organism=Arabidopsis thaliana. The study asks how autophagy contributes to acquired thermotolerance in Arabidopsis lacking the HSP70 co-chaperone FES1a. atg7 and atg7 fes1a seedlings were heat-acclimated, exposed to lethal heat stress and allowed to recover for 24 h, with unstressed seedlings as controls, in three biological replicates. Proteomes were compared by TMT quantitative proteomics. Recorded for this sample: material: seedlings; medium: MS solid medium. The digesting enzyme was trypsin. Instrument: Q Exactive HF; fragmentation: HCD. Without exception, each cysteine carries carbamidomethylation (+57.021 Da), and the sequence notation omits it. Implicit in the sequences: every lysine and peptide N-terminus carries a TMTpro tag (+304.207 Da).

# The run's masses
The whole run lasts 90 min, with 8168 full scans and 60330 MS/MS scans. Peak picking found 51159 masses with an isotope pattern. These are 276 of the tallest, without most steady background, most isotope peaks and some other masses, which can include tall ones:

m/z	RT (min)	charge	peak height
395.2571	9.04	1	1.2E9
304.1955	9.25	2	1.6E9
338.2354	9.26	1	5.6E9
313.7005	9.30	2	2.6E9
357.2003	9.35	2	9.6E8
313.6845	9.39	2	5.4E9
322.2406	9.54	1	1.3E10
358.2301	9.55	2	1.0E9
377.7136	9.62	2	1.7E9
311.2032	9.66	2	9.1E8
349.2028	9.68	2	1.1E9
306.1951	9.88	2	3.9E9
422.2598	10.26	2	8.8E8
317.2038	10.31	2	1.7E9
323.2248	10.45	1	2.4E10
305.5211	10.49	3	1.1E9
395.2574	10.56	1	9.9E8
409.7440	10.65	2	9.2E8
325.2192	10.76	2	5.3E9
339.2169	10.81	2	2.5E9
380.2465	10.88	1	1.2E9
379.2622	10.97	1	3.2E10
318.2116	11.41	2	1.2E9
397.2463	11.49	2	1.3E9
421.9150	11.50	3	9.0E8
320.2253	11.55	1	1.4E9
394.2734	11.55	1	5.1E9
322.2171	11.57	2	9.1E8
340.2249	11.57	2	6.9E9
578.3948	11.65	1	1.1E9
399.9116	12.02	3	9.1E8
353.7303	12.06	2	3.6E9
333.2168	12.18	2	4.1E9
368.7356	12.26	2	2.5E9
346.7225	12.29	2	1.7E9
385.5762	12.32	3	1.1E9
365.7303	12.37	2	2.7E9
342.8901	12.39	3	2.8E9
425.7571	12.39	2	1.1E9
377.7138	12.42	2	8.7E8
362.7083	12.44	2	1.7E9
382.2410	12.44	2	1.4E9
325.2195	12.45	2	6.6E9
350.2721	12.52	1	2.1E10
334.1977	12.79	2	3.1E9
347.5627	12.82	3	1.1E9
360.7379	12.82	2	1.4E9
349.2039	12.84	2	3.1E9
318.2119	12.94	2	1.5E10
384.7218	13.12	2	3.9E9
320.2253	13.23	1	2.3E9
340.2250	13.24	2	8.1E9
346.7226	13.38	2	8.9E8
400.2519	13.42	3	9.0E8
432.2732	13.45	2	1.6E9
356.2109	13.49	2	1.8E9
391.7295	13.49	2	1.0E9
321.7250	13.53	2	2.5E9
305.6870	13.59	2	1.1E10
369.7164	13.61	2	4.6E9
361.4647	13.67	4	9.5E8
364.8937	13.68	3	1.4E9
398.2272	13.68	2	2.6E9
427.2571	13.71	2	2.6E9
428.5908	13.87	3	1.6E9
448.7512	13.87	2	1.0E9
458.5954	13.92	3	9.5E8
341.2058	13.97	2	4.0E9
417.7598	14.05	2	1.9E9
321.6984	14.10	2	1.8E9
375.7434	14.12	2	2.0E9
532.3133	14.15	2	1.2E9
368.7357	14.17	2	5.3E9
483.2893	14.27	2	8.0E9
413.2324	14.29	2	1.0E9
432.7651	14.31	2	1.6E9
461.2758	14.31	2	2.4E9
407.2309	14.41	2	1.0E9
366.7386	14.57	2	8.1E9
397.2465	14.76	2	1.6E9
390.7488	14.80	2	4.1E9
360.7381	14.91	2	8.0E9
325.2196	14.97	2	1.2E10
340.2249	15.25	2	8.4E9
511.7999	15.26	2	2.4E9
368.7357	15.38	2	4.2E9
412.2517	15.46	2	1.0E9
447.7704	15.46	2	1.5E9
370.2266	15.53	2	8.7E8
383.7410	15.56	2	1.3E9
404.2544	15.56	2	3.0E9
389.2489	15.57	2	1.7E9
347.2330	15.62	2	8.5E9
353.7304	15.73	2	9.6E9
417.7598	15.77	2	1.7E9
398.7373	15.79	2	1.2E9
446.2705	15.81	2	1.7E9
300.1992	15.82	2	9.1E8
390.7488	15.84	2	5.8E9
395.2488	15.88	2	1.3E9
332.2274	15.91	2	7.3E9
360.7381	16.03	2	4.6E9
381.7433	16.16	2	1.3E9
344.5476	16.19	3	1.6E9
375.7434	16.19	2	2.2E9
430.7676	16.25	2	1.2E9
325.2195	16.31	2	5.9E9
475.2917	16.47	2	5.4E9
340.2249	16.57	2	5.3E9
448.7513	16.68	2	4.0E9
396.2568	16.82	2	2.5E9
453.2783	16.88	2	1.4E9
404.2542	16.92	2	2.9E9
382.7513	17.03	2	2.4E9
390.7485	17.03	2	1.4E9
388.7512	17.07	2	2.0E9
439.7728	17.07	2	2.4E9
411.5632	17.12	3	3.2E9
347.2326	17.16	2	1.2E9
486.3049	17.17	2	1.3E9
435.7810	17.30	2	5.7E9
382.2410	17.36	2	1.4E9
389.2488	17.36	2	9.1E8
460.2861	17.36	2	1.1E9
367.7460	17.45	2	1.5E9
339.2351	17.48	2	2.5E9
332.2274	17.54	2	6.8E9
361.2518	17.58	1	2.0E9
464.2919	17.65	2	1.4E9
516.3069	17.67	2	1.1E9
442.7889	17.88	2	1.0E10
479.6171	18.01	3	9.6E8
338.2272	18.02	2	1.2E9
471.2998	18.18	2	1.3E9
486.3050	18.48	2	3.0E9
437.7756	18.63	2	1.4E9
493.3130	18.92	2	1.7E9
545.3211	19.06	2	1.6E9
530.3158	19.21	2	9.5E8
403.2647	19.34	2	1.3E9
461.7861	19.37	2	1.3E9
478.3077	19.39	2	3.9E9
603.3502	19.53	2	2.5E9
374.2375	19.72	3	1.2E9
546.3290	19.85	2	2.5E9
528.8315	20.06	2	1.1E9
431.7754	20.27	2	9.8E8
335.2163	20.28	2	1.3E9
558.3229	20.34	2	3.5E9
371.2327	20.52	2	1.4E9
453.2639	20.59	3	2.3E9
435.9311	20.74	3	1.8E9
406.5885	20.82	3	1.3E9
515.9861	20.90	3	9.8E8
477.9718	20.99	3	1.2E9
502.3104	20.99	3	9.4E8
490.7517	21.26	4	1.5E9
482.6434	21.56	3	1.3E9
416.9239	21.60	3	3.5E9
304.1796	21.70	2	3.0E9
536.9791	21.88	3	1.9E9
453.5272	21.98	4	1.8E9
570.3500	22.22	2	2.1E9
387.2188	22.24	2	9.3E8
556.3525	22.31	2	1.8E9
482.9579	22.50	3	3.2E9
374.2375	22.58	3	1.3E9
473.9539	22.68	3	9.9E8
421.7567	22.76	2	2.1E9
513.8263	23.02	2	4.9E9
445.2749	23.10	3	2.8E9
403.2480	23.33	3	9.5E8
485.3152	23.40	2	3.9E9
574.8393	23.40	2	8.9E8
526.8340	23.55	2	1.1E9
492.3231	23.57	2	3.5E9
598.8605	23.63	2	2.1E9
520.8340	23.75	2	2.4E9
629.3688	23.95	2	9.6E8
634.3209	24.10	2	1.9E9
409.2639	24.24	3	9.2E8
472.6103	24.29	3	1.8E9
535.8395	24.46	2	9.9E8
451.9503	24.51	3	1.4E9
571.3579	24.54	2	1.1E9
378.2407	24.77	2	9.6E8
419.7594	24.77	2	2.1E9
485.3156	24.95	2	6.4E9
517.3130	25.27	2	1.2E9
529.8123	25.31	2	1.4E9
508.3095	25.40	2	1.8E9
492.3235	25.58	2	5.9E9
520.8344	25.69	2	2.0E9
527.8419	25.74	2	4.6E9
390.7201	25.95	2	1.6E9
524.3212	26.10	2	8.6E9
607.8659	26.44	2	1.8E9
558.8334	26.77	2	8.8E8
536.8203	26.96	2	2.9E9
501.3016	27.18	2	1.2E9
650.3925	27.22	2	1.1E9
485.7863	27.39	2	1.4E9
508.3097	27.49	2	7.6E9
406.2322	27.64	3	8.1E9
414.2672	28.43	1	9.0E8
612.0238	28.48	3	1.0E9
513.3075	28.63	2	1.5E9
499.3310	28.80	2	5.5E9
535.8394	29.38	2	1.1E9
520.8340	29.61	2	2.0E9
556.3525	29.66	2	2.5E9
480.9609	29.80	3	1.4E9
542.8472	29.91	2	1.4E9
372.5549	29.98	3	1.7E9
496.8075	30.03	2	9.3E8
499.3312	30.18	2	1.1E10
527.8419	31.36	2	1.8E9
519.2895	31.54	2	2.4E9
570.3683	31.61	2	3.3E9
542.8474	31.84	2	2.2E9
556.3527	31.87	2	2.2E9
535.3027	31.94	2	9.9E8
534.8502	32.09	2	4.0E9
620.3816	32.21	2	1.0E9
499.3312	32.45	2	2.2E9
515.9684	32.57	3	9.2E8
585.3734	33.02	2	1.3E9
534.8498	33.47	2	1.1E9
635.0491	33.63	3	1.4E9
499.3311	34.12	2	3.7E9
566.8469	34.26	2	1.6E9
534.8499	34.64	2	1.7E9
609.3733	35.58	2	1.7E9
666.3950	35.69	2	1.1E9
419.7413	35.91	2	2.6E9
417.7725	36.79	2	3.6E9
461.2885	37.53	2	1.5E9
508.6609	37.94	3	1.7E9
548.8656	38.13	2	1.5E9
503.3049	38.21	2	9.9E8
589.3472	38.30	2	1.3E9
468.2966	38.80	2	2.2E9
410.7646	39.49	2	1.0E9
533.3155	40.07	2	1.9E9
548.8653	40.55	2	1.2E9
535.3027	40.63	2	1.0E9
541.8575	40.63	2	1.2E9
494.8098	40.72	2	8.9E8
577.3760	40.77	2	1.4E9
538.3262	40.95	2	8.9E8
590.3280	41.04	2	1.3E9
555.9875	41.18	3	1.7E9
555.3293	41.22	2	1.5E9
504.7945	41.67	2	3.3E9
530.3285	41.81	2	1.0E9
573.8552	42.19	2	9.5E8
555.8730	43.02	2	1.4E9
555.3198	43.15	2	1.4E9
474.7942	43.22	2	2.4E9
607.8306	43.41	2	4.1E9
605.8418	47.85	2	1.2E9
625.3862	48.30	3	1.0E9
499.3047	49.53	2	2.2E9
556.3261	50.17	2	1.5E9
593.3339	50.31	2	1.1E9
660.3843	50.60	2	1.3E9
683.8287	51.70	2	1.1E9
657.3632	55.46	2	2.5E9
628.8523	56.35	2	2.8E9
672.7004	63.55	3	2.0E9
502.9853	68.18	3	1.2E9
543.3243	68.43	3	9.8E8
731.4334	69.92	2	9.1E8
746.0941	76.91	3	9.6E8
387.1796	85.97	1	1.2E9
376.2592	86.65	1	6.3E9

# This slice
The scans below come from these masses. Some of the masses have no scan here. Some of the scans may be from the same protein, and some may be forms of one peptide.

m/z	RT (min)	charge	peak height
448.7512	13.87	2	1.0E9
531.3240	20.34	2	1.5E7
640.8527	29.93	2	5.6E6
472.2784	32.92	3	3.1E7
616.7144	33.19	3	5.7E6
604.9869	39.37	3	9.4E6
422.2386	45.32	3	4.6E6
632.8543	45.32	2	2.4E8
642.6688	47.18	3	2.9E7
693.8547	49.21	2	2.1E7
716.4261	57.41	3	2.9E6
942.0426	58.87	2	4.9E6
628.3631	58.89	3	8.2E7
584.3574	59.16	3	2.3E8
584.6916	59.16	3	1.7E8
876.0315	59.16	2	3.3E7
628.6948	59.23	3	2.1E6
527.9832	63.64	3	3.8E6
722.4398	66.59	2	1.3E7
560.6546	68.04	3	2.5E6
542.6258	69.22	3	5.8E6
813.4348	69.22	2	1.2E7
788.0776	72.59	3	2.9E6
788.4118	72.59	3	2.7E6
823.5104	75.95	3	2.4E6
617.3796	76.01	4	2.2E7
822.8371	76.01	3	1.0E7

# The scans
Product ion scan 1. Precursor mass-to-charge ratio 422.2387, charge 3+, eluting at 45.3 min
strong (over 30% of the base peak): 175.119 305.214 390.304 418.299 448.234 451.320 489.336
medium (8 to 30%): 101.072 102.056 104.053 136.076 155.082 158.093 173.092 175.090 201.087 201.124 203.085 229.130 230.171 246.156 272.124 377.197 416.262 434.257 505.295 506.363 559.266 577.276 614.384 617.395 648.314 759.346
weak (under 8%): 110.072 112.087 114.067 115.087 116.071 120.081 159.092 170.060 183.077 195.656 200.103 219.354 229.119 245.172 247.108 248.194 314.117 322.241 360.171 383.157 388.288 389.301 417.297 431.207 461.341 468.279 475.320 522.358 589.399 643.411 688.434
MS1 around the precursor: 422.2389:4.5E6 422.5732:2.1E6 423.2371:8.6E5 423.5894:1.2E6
ID: IAQAEAMAR
Estimated confidence: 99%
Other possibilities: nothing close
Fragment ions: immonium Q (101.072) | immonium E (102.056) | immonium M (104.053) | immonium R-17 (112.087) | y1-17 (158.093) | int(AE-28) (173.092) | int(AM-28) (175.090) | y1 (175.119) | int(AE-18) (183.077) | int(AQ) (200.103) | int(AE) (201.087) | int(AM) (203.085) | y2-17 (229.130) | y2 (246.156) | int(AEA) (272.124) | cleaved tag (305.214) | y3-17 (360.171) | y3 (377.197) | a1 (390.304) | b1 (418.299) | y4-17 (431.207) | y4 (448.234) | a2 (461.341) | b2 (489.336) | y5-18 (559.266) | y5 (577.276) | a3 (589.399) | b3 (617.395) | y6 (648.314) | b4 (688.434) | y7-17 (759.346)

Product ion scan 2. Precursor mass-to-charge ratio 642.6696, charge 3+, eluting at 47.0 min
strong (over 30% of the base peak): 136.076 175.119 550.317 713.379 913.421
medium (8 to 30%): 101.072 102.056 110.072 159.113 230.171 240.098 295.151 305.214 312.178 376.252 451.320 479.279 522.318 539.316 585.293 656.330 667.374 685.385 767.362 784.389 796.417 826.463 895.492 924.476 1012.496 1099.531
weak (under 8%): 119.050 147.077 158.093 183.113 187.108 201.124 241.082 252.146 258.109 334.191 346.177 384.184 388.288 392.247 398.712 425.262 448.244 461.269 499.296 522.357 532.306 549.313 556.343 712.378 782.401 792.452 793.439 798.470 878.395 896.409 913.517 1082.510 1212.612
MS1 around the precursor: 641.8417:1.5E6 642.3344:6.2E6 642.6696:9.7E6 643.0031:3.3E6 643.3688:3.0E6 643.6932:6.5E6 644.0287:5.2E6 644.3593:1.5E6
ID: SSAYLSVEQACIHR picked at isotope +1
Estimated confidence: 99%
Other possibilities: nothing close
Fragment ions: immonium Q (101.072) | immonium E (102.056) | immonium H (110.072) | immonium Y (136.076) | y1-17 (158.093) | int(SV-28) (159.113) | y1 (175.119) | int(LS-18) (183.113) | int(SV) (187.108) | int(LS) (201.124) | int(EQ-18) (240.098) | int(EQ) (258.109) | y2-17 (295.151) | cleaved tag (305.214) | y2 (312.178) | y6-17^2 (384.184) | b1 (392.247) | y3 (425.262) | b2-18 (461.269) | b2 (479.279) | a3 (522.318) | b3-18 (532.306) | b3 (550.317) | y4 (585.293) | y5 (656.330) | a4 (685.385) | b4 (713.379) | y6 (784.389) | a5 (798.470) | b5 (826.463) | b6-18 (895.492) | y7-17 (896.409) | y8 (1012.496) | y9-17 (1082.510) | y9 (1099.531) | y10 (1212.612)

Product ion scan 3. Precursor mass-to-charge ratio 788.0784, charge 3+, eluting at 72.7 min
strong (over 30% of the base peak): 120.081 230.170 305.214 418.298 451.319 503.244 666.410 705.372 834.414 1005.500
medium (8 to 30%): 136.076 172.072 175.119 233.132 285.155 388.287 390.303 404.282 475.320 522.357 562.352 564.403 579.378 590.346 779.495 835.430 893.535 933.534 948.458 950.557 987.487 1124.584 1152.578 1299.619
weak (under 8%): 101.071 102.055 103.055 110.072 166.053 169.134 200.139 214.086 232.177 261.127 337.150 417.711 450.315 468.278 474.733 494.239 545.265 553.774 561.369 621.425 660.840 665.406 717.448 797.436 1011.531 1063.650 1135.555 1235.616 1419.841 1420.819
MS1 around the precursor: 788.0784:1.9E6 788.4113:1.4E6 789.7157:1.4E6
ID: IGDDENGFM[+15.9949]IGNLSQK
Estimated confidence: 99%
Other possibilities: nothing close
Fragment ions: immonium Q (101.071) | immonium E (102.055) | immonium F (120.081) | int(NG) (172.072) | int(M[+15.9949]I-28) (233.132) | int(M[+15.9949]I) (261.127) | int(IGN) (285.155) | cleaved tag (305.214) | a1 (390.303) | b1 (418.298) | y1 (451.319) | b2 (475.320) | y2-18 (561.369) | a3 (562.352) | y2 (579.378) | b3 (590.346) | y3 (666.410) | b4 (705.372) | y4 (779.495) | b5 (834.414) | y5 (893.535) | y6-17 (933.534) | b6 (948.458) | y6 (950.557) | y7 (1063.650)

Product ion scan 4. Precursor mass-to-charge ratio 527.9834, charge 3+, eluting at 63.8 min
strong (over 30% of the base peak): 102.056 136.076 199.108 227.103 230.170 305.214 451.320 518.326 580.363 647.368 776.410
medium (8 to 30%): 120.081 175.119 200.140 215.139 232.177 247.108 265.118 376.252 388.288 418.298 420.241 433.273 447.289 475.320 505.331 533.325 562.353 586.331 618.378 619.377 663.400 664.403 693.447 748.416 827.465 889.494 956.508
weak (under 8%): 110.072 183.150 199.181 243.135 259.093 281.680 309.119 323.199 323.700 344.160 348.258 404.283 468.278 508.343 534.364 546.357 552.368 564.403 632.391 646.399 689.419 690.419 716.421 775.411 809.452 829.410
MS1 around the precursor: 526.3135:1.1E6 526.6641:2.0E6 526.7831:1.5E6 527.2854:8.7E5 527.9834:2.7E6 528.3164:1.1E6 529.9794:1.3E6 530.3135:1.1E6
ID: AAAEELLEK
Estimated confidence: 99%
Other possibilities: nothing close
Fragment ions: immonium E (102.056) | y2-18^2 (281.680) | cleaved tag (305.214) | a1 (348.258) | b1 (376.252) | b2 (447.289) | y1 (451.320) | b3 (518.326) | y2-18 (562.353) | y2 (580.363) | a4 (619.377) | b4 (647.368) | y3 (693.447) | a5 (748.416) | b5 (776.410) | b6 (889.494)

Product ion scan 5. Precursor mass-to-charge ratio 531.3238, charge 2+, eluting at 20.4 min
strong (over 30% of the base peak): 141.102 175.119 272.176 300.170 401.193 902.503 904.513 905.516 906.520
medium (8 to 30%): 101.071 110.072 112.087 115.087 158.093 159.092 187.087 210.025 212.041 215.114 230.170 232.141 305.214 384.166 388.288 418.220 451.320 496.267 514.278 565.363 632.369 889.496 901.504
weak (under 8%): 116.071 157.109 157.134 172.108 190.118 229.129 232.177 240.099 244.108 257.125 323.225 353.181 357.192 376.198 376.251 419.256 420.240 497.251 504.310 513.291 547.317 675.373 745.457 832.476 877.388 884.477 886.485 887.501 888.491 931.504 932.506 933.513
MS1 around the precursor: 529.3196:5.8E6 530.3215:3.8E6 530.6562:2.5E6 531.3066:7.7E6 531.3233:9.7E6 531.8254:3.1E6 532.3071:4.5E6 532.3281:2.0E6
ID: AQQIAAR
Estimated confidence: 95%
Other possibilities: nothing close
Fragment ions: immonium Q (101.071) | immonium R-17 (112.087) | y1-18 (157.109) | y1-17 (158.093) | y1 (175.119) | y2-17 (229.129) | y3-17 (300.170) | cleaved tag (305.214) | b1 (376.251) | b2 (504.310) | b3 (632.369) | b4 (745.457)

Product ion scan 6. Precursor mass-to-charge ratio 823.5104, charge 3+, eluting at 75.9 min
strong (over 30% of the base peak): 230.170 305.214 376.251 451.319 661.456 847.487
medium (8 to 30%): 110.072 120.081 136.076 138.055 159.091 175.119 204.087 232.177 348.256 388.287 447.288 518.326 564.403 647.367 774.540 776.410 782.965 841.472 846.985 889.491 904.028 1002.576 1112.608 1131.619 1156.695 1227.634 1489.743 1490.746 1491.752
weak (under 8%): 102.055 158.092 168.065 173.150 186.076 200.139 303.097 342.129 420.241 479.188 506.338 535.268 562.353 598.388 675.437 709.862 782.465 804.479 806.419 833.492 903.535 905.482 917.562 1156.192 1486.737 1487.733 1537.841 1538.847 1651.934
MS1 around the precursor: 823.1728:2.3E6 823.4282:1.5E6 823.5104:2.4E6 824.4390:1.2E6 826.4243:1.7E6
ID: AAAEELLEKEIPLK picked at isotope +2
Estimated confidence: 99%
Other possibilities: nothing close
Fragment ions: immonium E (102.055) | cleaved tag (305.214) | a1 (348.256) | b1 (376.251) | b2 (447.288) | y1 (451.319) | b3 (518.326) | int(EK) (562.353) | y2 (564.403) | b4 (647.367) | y3 (661.456) | int(LEK) (675.437) | y4 (774.540) | b5 (776.410) | b9^2 (782.465) | b9^2 isotope (782.965) | int(LEKE) (804.479) | b10^2 (846.985) | b10^2 isotope (847.487) | b6 (889.491) | b11^2 (903.535) | b11^2 isotope (904.028) | b7 (1002.576) | b8 (1131.619)

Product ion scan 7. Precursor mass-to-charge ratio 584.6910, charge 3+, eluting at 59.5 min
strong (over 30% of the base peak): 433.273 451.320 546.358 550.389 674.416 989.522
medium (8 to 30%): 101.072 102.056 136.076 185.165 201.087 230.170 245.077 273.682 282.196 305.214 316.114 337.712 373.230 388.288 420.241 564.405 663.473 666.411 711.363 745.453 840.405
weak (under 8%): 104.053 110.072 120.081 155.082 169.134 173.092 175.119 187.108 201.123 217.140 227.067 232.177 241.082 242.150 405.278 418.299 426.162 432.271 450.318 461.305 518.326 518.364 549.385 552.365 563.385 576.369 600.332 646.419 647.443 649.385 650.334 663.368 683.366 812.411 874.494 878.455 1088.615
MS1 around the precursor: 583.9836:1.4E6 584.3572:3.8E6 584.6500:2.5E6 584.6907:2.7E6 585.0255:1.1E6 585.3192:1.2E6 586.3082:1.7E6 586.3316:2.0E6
ID: QLQAEDVIVK picked at isotope +1
Estimated confidence: 99%
Other possibilities: nothing close
Fragment ions: immonium Q (101.072) | immonium E (102.056) | int(AE-28) (173.092) | int(AE) (201.087) | int(ED-18) (227.067) | int(LQ) (242.150) | int(ED) (245.077) | cleaved tag (305.214) | int(AED) (316.114) | a1 (405.278) | b1 (433.273) | y1 (451.320) | a2 (518.364) | b2 (546.358) | y2 (550.389) | a3 (646.419) | y3 (663.473) | b3 (674.416) | b4 (745.453) | b5 (874.494) | b6 (989.522)

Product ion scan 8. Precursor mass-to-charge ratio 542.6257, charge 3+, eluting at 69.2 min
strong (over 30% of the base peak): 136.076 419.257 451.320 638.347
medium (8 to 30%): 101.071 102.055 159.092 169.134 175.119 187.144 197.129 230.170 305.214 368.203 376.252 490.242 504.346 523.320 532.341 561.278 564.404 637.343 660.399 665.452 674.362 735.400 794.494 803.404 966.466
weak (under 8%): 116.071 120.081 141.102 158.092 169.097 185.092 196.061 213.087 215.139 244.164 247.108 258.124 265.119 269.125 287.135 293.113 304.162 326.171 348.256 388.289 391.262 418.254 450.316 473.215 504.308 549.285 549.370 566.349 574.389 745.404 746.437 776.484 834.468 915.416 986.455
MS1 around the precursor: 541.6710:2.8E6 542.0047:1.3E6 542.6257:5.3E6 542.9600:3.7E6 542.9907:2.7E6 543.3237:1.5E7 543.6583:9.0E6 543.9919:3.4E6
ID: NIQYELAWER
Estimated confidence: 99%
Other possibilities: nothing close
Fragment ions: immonium Q (101.071) | immonium E (102.055) | immonium Y (136.076) | y1-17 (158.092) | immonium W (159.092) | y1 (175.119) | y2-17 (287.135) | y2 (304.162) | cleaved tag (305.214) | a1 (391.262) | b1 (419.257) | y3-17 (473.215) | y3 (490.242) | a2 (504.346) | b2 (532.341) | y4 (561.278) | b3 (660.399) | y5 (674.362) | y6 (803.404) | y7 (966.466)
Another precursor seems to contribute: AFDPVETIK, charge 3, m/z 543.32; its peaks: y1 (451.320) | b2 (523.320) | y2 (564.404) | b3 (638.347) | y3 (665.452) | b4 (735.400) | y4 (794.494) | b5 (834.468)

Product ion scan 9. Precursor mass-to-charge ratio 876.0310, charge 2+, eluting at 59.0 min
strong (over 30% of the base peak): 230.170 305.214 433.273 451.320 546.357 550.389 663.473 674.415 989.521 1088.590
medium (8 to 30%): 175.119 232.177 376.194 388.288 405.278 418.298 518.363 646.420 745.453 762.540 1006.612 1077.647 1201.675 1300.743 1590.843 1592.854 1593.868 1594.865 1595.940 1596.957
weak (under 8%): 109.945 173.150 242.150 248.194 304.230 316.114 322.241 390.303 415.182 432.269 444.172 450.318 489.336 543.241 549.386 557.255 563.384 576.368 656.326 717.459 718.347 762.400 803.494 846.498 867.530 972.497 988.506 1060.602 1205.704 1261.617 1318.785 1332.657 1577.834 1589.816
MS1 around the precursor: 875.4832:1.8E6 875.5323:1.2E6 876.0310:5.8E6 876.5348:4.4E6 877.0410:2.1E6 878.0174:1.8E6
ID: QLQAEDVIVK
Estimated confidence: 99%
Other possibilities: nothing close
Fragment ions: int(LQ) (242.150) | cleaved tag (305.214) | int(AED) (316.114) | a1 (405.278) | int(AEDV) (415.182) | b1 (433.273) | int(QAED) (444.172) | y1 (451.320) | a2 (518.363) | b2 (546.357) | y2 (550.389) | a3 (646.420) | y3 (663.473) | b3 (674.415) | a4 (717.459) | b4 (745.453) | y4 (762.540) | b6-17 (972.497) | b6 (989.521) | y6 (1006.612) | a7 (1060.602) | y7 (1077.647) | b7 (1088.590) | b8 (1201.675) | y8 (1205.704) | b9 (1300.743) | y9 (1318.785)
Another precursor seems to contribute: LASINVENVESNR, charge 2, m/z 874.98; its peaks: y1 (175.119) | y3 (376.194) | b2 (489.336) | b3 (576.368) | y6 (718.347) | b5 (803.494)

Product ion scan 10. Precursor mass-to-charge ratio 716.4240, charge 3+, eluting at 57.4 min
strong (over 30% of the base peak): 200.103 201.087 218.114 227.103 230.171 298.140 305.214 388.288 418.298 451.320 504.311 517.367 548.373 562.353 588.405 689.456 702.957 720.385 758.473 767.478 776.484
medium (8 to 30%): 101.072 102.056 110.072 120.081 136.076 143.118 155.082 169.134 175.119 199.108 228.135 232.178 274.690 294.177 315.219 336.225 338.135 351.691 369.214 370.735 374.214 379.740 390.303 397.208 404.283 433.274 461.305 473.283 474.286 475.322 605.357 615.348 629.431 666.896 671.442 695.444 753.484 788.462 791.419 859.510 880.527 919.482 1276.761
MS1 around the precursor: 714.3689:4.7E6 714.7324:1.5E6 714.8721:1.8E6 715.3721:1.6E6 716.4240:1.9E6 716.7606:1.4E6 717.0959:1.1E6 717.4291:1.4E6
ID: IVATSPVKEPEAVQA
Estimated confidence: 99%
Other possibilities: nothing close
Fragment ions: immonium Q (101.072) | immonium E (102.056) | y2-18 (200.103) | y2-17 (201.087) | y2 (218.114) | int(PEA) (298.140) | cleaved tag (305.214) | a1 (390.303) | int(PEAV) (397.208) | b1 (418.298) | b2 (517.367) | b3 (588.405) | int(PVK) (629.431) | b4-18 (671.442) | b4 (689.456) | b8^2 (702.957) | b5-18 (758.473) | b9^2 (767.478) | b5 (776.484) | b11^2 (880.527)

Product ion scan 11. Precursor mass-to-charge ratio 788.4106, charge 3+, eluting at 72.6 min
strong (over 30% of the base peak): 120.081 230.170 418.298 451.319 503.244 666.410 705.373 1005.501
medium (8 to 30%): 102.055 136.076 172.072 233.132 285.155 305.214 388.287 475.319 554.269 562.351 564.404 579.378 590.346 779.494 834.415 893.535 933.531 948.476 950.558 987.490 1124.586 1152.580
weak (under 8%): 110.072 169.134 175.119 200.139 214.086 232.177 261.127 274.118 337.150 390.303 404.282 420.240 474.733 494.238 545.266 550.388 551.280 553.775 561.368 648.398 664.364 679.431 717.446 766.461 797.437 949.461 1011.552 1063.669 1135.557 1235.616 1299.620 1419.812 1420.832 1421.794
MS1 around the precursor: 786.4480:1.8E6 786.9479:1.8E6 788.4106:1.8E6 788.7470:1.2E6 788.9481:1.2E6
ID: IGDDENGFM[+15.9949]IGNLSQK picked at isotope +1
Estimated confidence: 98%
Other possibilities: nothing close
Fragment ions: immonium E (102.055) | immonium F (120.081) | int(NG) (172.072) | int(M[+15.9949]I-28) (233.132) | int(M[+15.9949]I) (261.127) | int(IGN) (285.155) | cleaved tag (305.214) | a1 (390.303) | b1 (418.298) | y1 (451.319) | b2 (475.319) | y2-18 (561.368) | a3 (562.351) | y2 (579.378) | b3 (590.346) | y3-18 (648.398) | y3 (666.410) | b4 (705.373) | y4 (779.494) | b5 (834.415) | y5 (893.535) | y6-17 (933.531) | y6 (950.558)

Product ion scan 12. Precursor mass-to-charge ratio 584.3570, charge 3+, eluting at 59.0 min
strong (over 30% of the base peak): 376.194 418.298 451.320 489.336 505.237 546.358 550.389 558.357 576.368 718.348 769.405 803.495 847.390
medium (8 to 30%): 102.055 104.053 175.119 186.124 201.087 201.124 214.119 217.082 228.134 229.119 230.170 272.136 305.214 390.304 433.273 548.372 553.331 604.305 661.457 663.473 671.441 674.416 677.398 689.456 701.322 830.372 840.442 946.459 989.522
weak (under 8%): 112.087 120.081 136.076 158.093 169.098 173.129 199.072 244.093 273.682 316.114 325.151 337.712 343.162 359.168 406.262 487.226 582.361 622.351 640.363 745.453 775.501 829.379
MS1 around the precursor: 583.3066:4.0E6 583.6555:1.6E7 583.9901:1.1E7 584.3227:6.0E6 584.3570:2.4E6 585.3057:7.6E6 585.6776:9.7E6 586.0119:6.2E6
The same neutral mass as scan 9, in a different charge state and at about the same time. Shared peaks include that scan's b1, b2, b3, b4, b6, y1, y2 and y3.
ID: QLQAEDVIVK
Estimated confidence: 99%
Other possibilities: nothing close
Fragment ions: immonium E (102.055) | cleaved tag (305.214) | b1 (433.273) | y1 (451.320) | b2 (546.358) | y2 (550.389) | y3 (663.473) | b3 (674.416) | b4 (745.453) | b6 (989.522)

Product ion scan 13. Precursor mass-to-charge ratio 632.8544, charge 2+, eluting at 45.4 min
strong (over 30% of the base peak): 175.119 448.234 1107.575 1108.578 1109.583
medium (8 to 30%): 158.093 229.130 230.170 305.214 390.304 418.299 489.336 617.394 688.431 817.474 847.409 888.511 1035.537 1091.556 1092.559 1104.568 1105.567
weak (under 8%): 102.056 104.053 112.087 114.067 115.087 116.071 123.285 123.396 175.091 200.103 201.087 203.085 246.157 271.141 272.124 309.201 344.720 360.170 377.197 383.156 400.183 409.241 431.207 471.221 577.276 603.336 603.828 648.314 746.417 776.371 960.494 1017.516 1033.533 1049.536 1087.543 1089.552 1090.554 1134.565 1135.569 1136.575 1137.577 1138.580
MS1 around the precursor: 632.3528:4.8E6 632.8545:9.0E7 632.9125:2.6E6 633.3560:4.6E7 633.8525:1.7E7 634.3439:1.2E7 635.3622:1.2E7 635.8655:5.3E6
The same neutral mass as scan 1, at another charge and at about the same time. Shared peaks include that scan's b3, b4, y1, y2, y3, y4, y5 and y6.
ID: IAQAEAMAR
Estimated confidence: 99%
Other possibilities: nothing close
Fragment ions: immonium E (102.056) | immonium M (104.053) | immonium R-17 (112.087) | y1-17 (158.093) | y1 (175.119) | y2-17 (229.130) | y2 (246.157) | int(AQA) (271.141) | int(AEA) (272.124) | cleaved tag (305.214) | y3-17 (360.170) | y3 (377.197) | a1 (390.304) | int(AQAE) (400.183) | b1 (418.299) | y4-17 (431.207) | y4 (448.234) | b2 (489.336) | y5 (577.276) | b3 (617.394) | y6 (648.314) | b4 (688.431) | y7 (776.371) | b5 (817.474) | y8 (847.409) | b6 (888.511)

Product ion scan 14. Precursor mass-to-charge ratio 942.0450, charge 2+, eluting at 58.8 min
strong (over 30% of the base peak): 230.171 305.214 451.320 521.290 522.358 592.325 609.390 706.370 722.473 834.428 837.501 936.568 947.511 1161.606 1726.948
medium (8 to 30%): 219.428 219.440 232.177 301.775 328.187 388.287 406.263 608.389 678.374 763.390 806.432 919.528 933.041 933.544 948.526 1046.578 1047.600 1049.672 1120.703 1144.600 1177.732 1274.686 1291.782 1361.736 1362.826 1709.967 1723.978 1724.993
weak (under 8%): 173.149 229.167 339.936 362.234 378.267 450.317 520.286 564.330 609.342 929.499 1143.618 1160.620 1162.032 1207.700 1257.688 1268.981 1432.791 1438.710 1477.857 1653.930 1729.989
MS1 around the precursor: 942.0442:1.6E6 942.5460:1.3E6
ID: TDANGALVDISAK
Estimated confidence: 99%
Other possibilities: nothing close
Fragment ions: cleaved tag (305.214) | int(LVD) (328.187) | a1 (378.267) | b1 (406.263) | y1 (451.320) | b2 (521.290) | y2 (522.358) | a3 (564.330) | b3 (592.325) | y3 (609.390) | a4 (678.374) | b4 (706.370) | y4 (722.473) | b5 (763.390) | a6 (806.432) | b6 (834.428) | y5 (837.501) | b7-18 (929.499) | p-18^2 (933.041) | p-18^2 isotope (933.544) | y6 (936.568) | b7 (947.511) | b8 (1046.578) | b9 (1161.606) | b10 (1274.686) | b11 (1361.736)

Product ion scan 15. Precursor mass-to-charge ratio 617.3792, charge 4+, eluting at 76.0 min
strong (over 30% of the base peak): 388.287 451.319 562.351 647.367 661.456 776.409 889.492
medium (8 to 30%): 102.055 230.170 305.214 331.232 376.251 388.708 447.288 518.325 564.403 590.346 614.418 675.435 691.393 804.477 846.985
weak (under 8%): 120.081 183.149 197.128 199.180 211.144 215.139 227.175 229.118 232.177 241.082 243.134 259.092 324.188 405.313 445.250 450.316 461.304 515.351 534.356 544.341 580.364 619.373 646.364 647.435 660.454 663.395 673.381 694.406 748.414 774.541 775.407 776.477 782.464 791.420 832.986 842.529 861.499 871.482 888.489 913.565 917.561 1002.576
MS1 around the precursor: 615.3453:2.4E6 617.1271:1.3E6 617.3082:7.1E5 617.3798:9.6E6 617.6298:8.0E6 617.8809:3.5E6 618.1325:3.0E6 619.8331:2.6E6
Relative to scan 4, the neutral mass is about 884.56 Da heavier. Recurring here: that scan's b1, b2, b3, b4, b5, b6 and y1.
ID: AAAEELLEKEIPLK
Estimated confidence: 99%
Other possibilities: nothing close
Fragment ions: immonium E (102.055) | int(IP-28) (183.149) | int(LL-28) (199.180) | int(IP) (211.144) | int(EL-28) (215.139) | int(LL) (227.175) | int(EE-18) (241.082) | int(EL) (243.134) | int(EE) (259.092) | cleaved tag (305.214) | y3^2 (331.232) | b1 (376.251) | b2 (447.288) | y1 (451.319) | b3 (518.325) | int(EK-28) (534.356) | int(EK-18) (544.341) | int(EK) (562.351) | y2 (564.403) | a4 (619.373) | b4 (647.367) | y3 (661.456) | int(EKE-18) (673.381) | int(LEK) (675.435) | int(EKE) (691.393) | a5 (748.414) | y4 (774.541) | b5 (776.409) | b9^2 (782.464) | int(LEKE) (804.477) | b10^2 (846.985) | a6 (861.499) | b6-18 (871.482) | b6 (889.492) | b7 (1002.576)

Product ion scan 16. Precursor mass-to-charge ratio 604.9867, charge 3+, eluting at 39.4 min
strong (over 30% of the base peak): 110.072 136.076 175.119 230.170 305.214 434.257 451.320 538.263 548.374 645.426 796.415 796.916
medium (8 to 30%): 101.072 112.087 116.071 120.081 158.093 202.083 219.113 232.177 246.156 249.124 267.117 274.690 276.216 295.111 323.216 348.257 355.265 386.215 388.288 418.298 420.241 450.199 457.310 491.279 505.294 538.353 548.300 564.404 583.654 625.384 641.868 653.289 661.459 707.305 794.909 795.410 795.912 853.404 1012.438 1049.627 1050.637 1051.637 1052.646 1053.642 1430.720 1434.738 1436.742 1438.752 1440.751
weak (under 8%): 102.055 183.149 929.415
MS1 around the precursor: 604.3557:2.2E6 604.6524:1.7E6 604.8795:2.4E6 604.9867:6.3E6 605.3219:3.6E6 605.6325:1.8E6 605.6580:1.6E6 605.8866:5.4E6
ID: KM[+15.9949]FEDAYER
Estimated confidence: 98%
Other possibilities: nothing close
Fragment ions: immonium E (102.055) | immonium R-17 (112.087) | immonium F (120.081) | immonium Y (136.076) | y1-17 (158.093) | y1 (175.119) | cleaved tag (305.214) | y3-17 (450.199) | y4 (538.263) | p-64^3 (583.654) | y5 (653.289) | y7 (929.415) | y8-64 (1012.438)

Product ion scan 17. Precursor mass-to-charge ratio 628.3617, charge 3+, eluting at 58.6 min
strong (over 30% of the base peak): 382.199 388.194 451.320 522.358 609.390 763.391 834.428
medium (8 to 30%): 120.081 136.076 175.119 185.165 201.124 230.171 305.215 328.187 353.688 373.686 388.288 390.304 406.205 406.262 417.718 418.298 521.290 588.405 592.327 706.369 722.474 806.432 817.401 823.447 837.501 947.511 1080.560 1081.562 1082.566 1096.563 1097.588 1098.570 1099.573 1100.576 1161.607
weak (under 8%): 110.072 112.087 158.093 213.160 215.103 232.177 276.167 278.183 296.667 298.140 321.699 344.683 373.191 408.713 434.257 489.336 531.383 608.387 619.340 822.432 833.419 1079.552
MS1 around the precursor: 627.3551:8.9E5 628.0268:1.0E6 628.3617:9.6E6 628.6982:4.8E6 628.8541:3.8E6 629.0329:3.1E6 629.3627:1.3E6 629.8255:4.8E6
The same neutral mass as scan 14, at another charge and at about the same time. Shared peaks include scan 14's b6, b7, b9, y1, y2, y3, y4 and y5.
ID: TDANGALVDISAK
Estimated confidence: 99%
Other possibilities: nothing close
Fragment ions: int(LV-28) (185.165) | int(IS) (201.124) | int(LV) (213.160) | int(VD) (215.103) | cleaved tag (305.215) | int(LVD) (328.187) | b1 (406.262) | y1 (451.320) | b2 (521.290) | y2 (522.358) | b3 (592.327) | y3 (609.390) | b4 (706.369) | y4 (722.474) | b5 (763.391) | a6 (806.432) | b6-17 (817.401) | b6 (834.428) | y5 (837.501) | b7 (947.511) | b9 (1161.607)

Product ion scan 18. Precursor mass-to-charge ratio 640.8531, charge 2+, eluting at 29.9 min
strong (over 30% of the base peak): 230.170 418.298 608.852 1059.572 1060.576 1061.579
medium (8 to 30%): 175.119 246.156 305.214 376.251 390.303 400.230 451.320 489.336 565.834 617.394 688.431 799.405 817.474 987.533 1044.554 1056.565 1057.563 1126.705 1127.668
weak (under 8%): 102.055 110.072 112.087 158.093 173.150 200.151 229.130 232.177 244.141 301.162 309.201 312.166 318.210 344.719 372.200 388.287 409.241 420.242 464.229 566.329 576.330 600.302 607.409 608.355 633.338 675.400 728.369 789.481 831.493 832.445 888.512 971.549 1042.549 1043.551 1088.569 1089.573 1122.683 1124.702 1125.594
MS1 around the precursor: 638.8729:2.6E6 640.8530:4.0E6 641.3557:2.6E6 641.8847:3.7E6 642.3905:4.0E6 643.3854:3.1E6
Compared with scan 1, the neutral mass is about 16.00 Da heavier. The peaks in common include scan 1's b1, b2, b3, b4, y1 and y2. Moved by the same mass: that scan's y4 to 464.229.
ID: IAQAEAM[+15.9949]AR
Estimated confidence: 99%
Other possibilities: nothing close
Fragment ions: immonium E (102.055) | immonium R-17 (112.087) | y1-17 (158.093) | y1 (175.119) | y2-17 (229.130) | y2 (246.156) | cleaved tag (305.214) | a1 (390.303) | y4-64 (400.230) | b1 (418.298) | y4 (464.229) | b2 (489.336) | p-64^2 (608.852) | b3 (617.394) | b4 (688.431) | y7-64 (728.369) | a5 (789.481) | y8-64 (799.405) | b5 (817.474) | b6 (888.512) | b7-64 (971.549) | b8-18 (1088.569) | b8-18 isotope (1089.573)

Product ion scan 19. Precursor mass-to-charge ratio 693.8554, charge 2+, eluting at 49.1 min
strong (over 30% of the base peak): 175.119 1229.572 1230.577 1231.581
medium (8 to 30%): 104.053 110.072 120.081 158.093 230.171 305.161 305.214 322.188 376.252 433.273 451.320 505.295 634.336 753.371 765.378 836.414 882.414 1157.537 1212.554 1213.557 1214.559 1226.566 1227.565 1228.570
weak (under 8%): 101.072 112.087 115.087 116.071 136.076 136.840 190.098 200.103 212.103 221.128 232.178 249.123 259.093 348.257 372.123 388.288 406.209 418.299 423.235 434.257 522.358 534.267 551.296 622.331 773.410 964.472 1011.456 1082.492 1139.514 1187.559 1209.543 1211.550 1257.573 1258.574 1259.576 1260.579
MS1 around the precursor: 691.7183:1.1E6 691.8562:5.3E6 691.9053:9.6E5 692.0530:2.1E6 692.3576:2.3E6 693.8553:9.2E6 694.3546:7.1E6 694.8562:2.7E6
ID: AEEMAQTFR
Estimated confidence: 99%
Other possibilities: nothing close
Fragment ions: immonium Q (101.072) | immonium M (104.053) | immonium R-17 (112.087) | immonium F (120.081) | y1-17 (158.093) | y1 (175.119) | y2-17 (305.161) | cleaved tag (305.214) | y2 (322.188) | a1 (348.257) | b1 (376.252) | y3-17 (406.209) | y3 (423.235) | b2 (505.295) | y4-17 (534.267) | y4 (551.296) | y5 (622.331) | b3 (634.336) | y6 (753.371) | b4 (765.378) | b5 (836.414) | y7 (882.414) | b6 (964.472) | y8 (1011.456)

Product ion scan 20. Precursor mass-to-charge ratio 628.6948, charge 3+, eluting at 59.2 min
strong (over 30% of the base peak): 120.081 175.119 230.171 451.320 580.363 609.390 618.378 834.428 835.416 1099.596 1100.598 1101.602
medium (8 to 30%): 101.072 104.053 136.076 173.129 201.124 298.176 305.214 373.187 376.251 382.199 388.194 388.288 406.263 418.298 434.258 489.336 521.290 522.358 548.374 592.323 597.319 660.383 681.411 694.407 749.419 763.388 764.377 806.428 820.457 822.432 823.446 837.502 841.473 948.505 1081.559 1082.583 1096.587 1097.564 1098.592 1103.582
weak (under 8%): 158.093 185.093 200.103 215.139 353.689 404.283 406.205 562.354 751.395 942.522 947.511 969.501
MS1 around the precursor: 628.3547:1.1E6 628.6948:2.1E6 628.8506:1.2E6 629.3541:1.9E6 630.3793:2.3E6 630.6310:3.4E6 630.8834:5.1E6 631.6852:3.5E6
ID: TDANGALVDISAK picked at isotope +1
Estimated confidence: 99%
Other possibilities: nothing close
Fragment ions: cleaved tag (305.214) | b1 (406.263) | y1 (451.320) | b2 (521.290) | y2 (522.358) | b3 (592.323) | y3 (609.390) | b5 (763.388) | a6 (806.428) | b6 (834.428) | y5 (837.502) | b7 (947.511)

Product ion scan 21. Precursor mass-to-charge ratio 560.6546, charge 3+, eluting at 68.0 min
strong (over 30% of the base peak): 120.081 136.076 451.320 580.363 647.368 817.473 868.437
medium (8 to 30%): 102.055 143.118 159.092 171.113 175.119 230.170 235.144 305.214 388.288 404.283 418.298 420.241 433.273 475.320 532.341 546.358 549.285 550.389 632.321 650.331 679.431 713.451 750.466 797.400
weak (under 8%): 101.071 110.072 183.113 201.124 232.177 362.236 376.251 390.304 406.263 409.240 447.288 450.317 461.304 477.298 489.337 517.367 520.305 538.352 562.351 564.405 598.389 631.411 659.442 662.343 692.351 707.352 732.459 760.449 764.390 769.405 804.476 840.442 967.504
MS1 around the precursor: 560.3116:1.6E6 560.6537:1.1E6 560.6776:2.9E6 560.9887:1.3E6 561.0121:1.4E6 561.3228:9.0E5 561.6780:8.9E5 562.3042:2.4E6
ID: DETFAVYVK
Estimated confidence: 99%
Other possibilities: nothing close
Fragment ions: immonium E (102.055) | immonium F (120.081) | immonium Y (136.076) | int(AV-28) (143.118) | int(AV) (171.113) | cleaved tag (305.214) | b1 (420.241) | y1 (451.320) | b2 (549.285) | y2 (550.389) | b3-18 (632.321) | b3 (650.331) | y3 (713.451) | a4 (769.405) | b4 (797.400) | a5 (840.442) | b5 (868.437) | b6 (967.504)
Another precursor seems to contribute: GAVDLGIAVEK, charge 3, m/z 560.68; its peaks: b2 (433.273) | b3 (532.341) | y2 (580.363) | b4 (647.368) | y3 (679.431) | y4 (750.466) | b5 (760.449) | b6 (817.473)

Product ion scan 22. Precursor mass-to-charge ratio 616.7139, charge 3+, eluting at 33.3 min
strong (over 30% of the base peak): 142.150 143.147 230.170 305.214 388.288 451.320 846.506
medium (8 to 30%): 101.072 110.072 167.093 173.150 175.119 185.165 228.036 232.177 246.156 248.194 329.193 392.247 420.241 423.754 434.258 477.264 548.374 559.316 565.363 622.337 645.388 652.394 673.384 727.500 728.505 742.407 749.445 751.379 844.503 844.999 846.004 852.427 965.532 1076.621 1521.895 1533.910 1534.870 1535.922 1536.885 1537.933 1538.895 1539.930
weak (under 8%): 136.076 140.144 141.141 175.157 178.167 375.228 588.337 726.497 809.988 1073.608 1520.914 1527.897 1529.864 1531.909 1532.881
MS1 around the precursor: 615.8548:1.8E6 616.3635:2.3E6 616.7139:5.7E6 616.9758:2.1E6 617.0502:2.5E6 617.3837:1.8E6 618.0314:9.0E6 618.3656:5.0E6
ID: STEETIKK
Estimated confidence: 90%
Other possibilities: nothing close
Fragment ions: cleaved tag (305.214) | b1 (392.247) | y1 (451.320) | b3 (622.337) | b4 (751.379) | b5 (852.427)

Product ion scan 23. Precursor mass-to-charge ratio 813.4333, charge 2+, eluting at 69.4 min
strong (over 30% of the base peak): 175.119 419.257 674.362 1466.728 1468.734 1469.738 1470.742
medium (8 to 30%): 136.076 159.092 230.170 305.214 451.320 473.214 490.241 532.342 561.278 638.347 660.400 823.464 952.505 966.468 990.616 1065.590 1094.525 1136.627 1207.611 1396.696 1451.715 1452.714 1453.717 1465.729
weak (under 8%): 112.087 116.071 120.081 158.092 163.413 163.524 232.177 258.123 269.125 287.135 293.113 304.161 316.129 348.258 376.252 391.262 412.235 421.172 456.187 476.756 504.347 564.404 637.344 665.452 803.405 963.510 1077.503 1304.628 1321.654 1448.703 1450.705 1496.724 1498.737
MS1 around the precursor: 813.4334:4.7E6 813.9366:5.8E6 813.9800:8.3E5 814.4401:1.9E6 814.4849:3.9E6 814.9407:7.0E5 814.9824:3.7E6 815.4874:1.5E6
Same neutral mass as scan 8, in a different charge state and at about the same time. Shared peaks include that scan's b3, y1, y2, y3, y4, y5, y6 and y7.
ID: NIQYELAWER
Estimated confidence: 99%
Other possibilities: nothing close
Fragment ions: immonium R-17 (112.087) | immonium Y (136.076) | y1-17 (158.092) | immonium W (159.092) | y1 (175.119) | int(AW) (258.123) | y2-17 (287.135) | int(YE) (293.113) | y2 (304.161) | cleaved tag (305.214) | int(WE) (316.129) | a1 (391.262) | b1 (419.257) | int(QYE) (421.172) | y3-17 (473.214) | y3 (490.241) | a2 (504.347) | b2 (532.342) | y4 (561.278) | b3 (660.400) | y5 (674.362) | y6 (803.405) | b4 (823.464) | b5 (952.505) | y7 (966.468) | b6 (1065.590) | y8-17 (1077.503) | y8 (1094.525) | b7 (1136.627) | y9 (1207.611)

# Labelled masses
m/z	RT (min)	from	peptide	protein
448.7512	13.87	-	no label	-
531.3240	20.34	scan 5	AQQIAAR	RLP4
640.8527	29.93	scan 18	IAQAEAM[+15.9949]AR	RPS1
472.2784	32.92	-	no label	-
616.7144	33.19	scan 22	STEETIKK	RLP4
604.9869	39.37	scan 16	KM[+15.9949]FEDAYER	RPS1
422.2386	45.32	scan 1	IAQAEAMAR	RPS1
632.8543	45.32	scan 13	IAQAEAMAR	RPS1
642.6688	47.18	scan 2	SSAYLSVEQACIHR picked at isotope +1	RPS1
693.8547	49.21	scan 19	AEEMAQTFR	RPS1
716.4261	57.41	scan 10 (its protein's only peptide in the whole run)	IVATSPVKEPEAVQA	MUD21.12 (rests on one peptide)
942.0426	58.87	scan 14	TDANGALVDISAK	RPS1
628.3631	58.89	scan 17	TDANGALVDISAK	RPS1
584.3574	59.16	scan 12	QLQAEDVIVK	RPS1
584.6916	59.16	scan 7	QLQAEDVIVK picked at isotope +1	RPS1
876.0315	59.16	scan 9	QLQAEDVIVK	RPS1
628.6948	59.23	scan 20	TDANGALVDISAK picked at isotope +1	RPS1
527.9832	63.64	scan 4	AAAEELLEK	RPS1
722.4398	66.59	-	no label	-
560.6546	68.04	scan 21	DETFAVYVK	HDT4
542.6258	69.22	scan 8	NIQYELAWER	RPS1
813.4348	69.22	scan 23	NIQYELAWER	RPS1
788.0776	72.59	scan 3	IGDDENGFM[+15.9949]IGNLSQK	HDT4
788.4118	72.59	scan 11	IGDDENGFM[+15.9949]IGNLSQK picked at isotope +1	HDT4
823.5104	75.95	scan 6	AAAEELLEKEIPLK picked at isotope +2	RPS1
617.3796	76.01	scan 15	AAAEELLEKEIPLK	RPS1
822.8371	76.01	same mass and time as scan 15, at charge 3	AAAEELLEKEIPLK	RPS1

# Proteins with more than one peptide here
- Scans 1, 2, 4, 6, 7, 8, 9, 12, 13, 14, 15, 16, 17, 18, 19, 20 and 23: 9 peptides of Small ribosomal subunit protein bS1c (RPS1, Q93VC7). These scans cover residues 61-69, 109-135, 170-179, 182-191, 222-235, 352-360 and 363-371 of its 416 residues.
- Scans 3, 11 and 21: 2 peptides of Histone deacetylase HDT4 (HDT4, Q9M4T3). These scans cover residues 40-64 of its 203 residues.
- Scans 5 and 22: 2 peptides of Receptor-like protein 4 (RLP4, F4HWL3). These scans cover residues 238-245 and 580-586 of its 626 residues.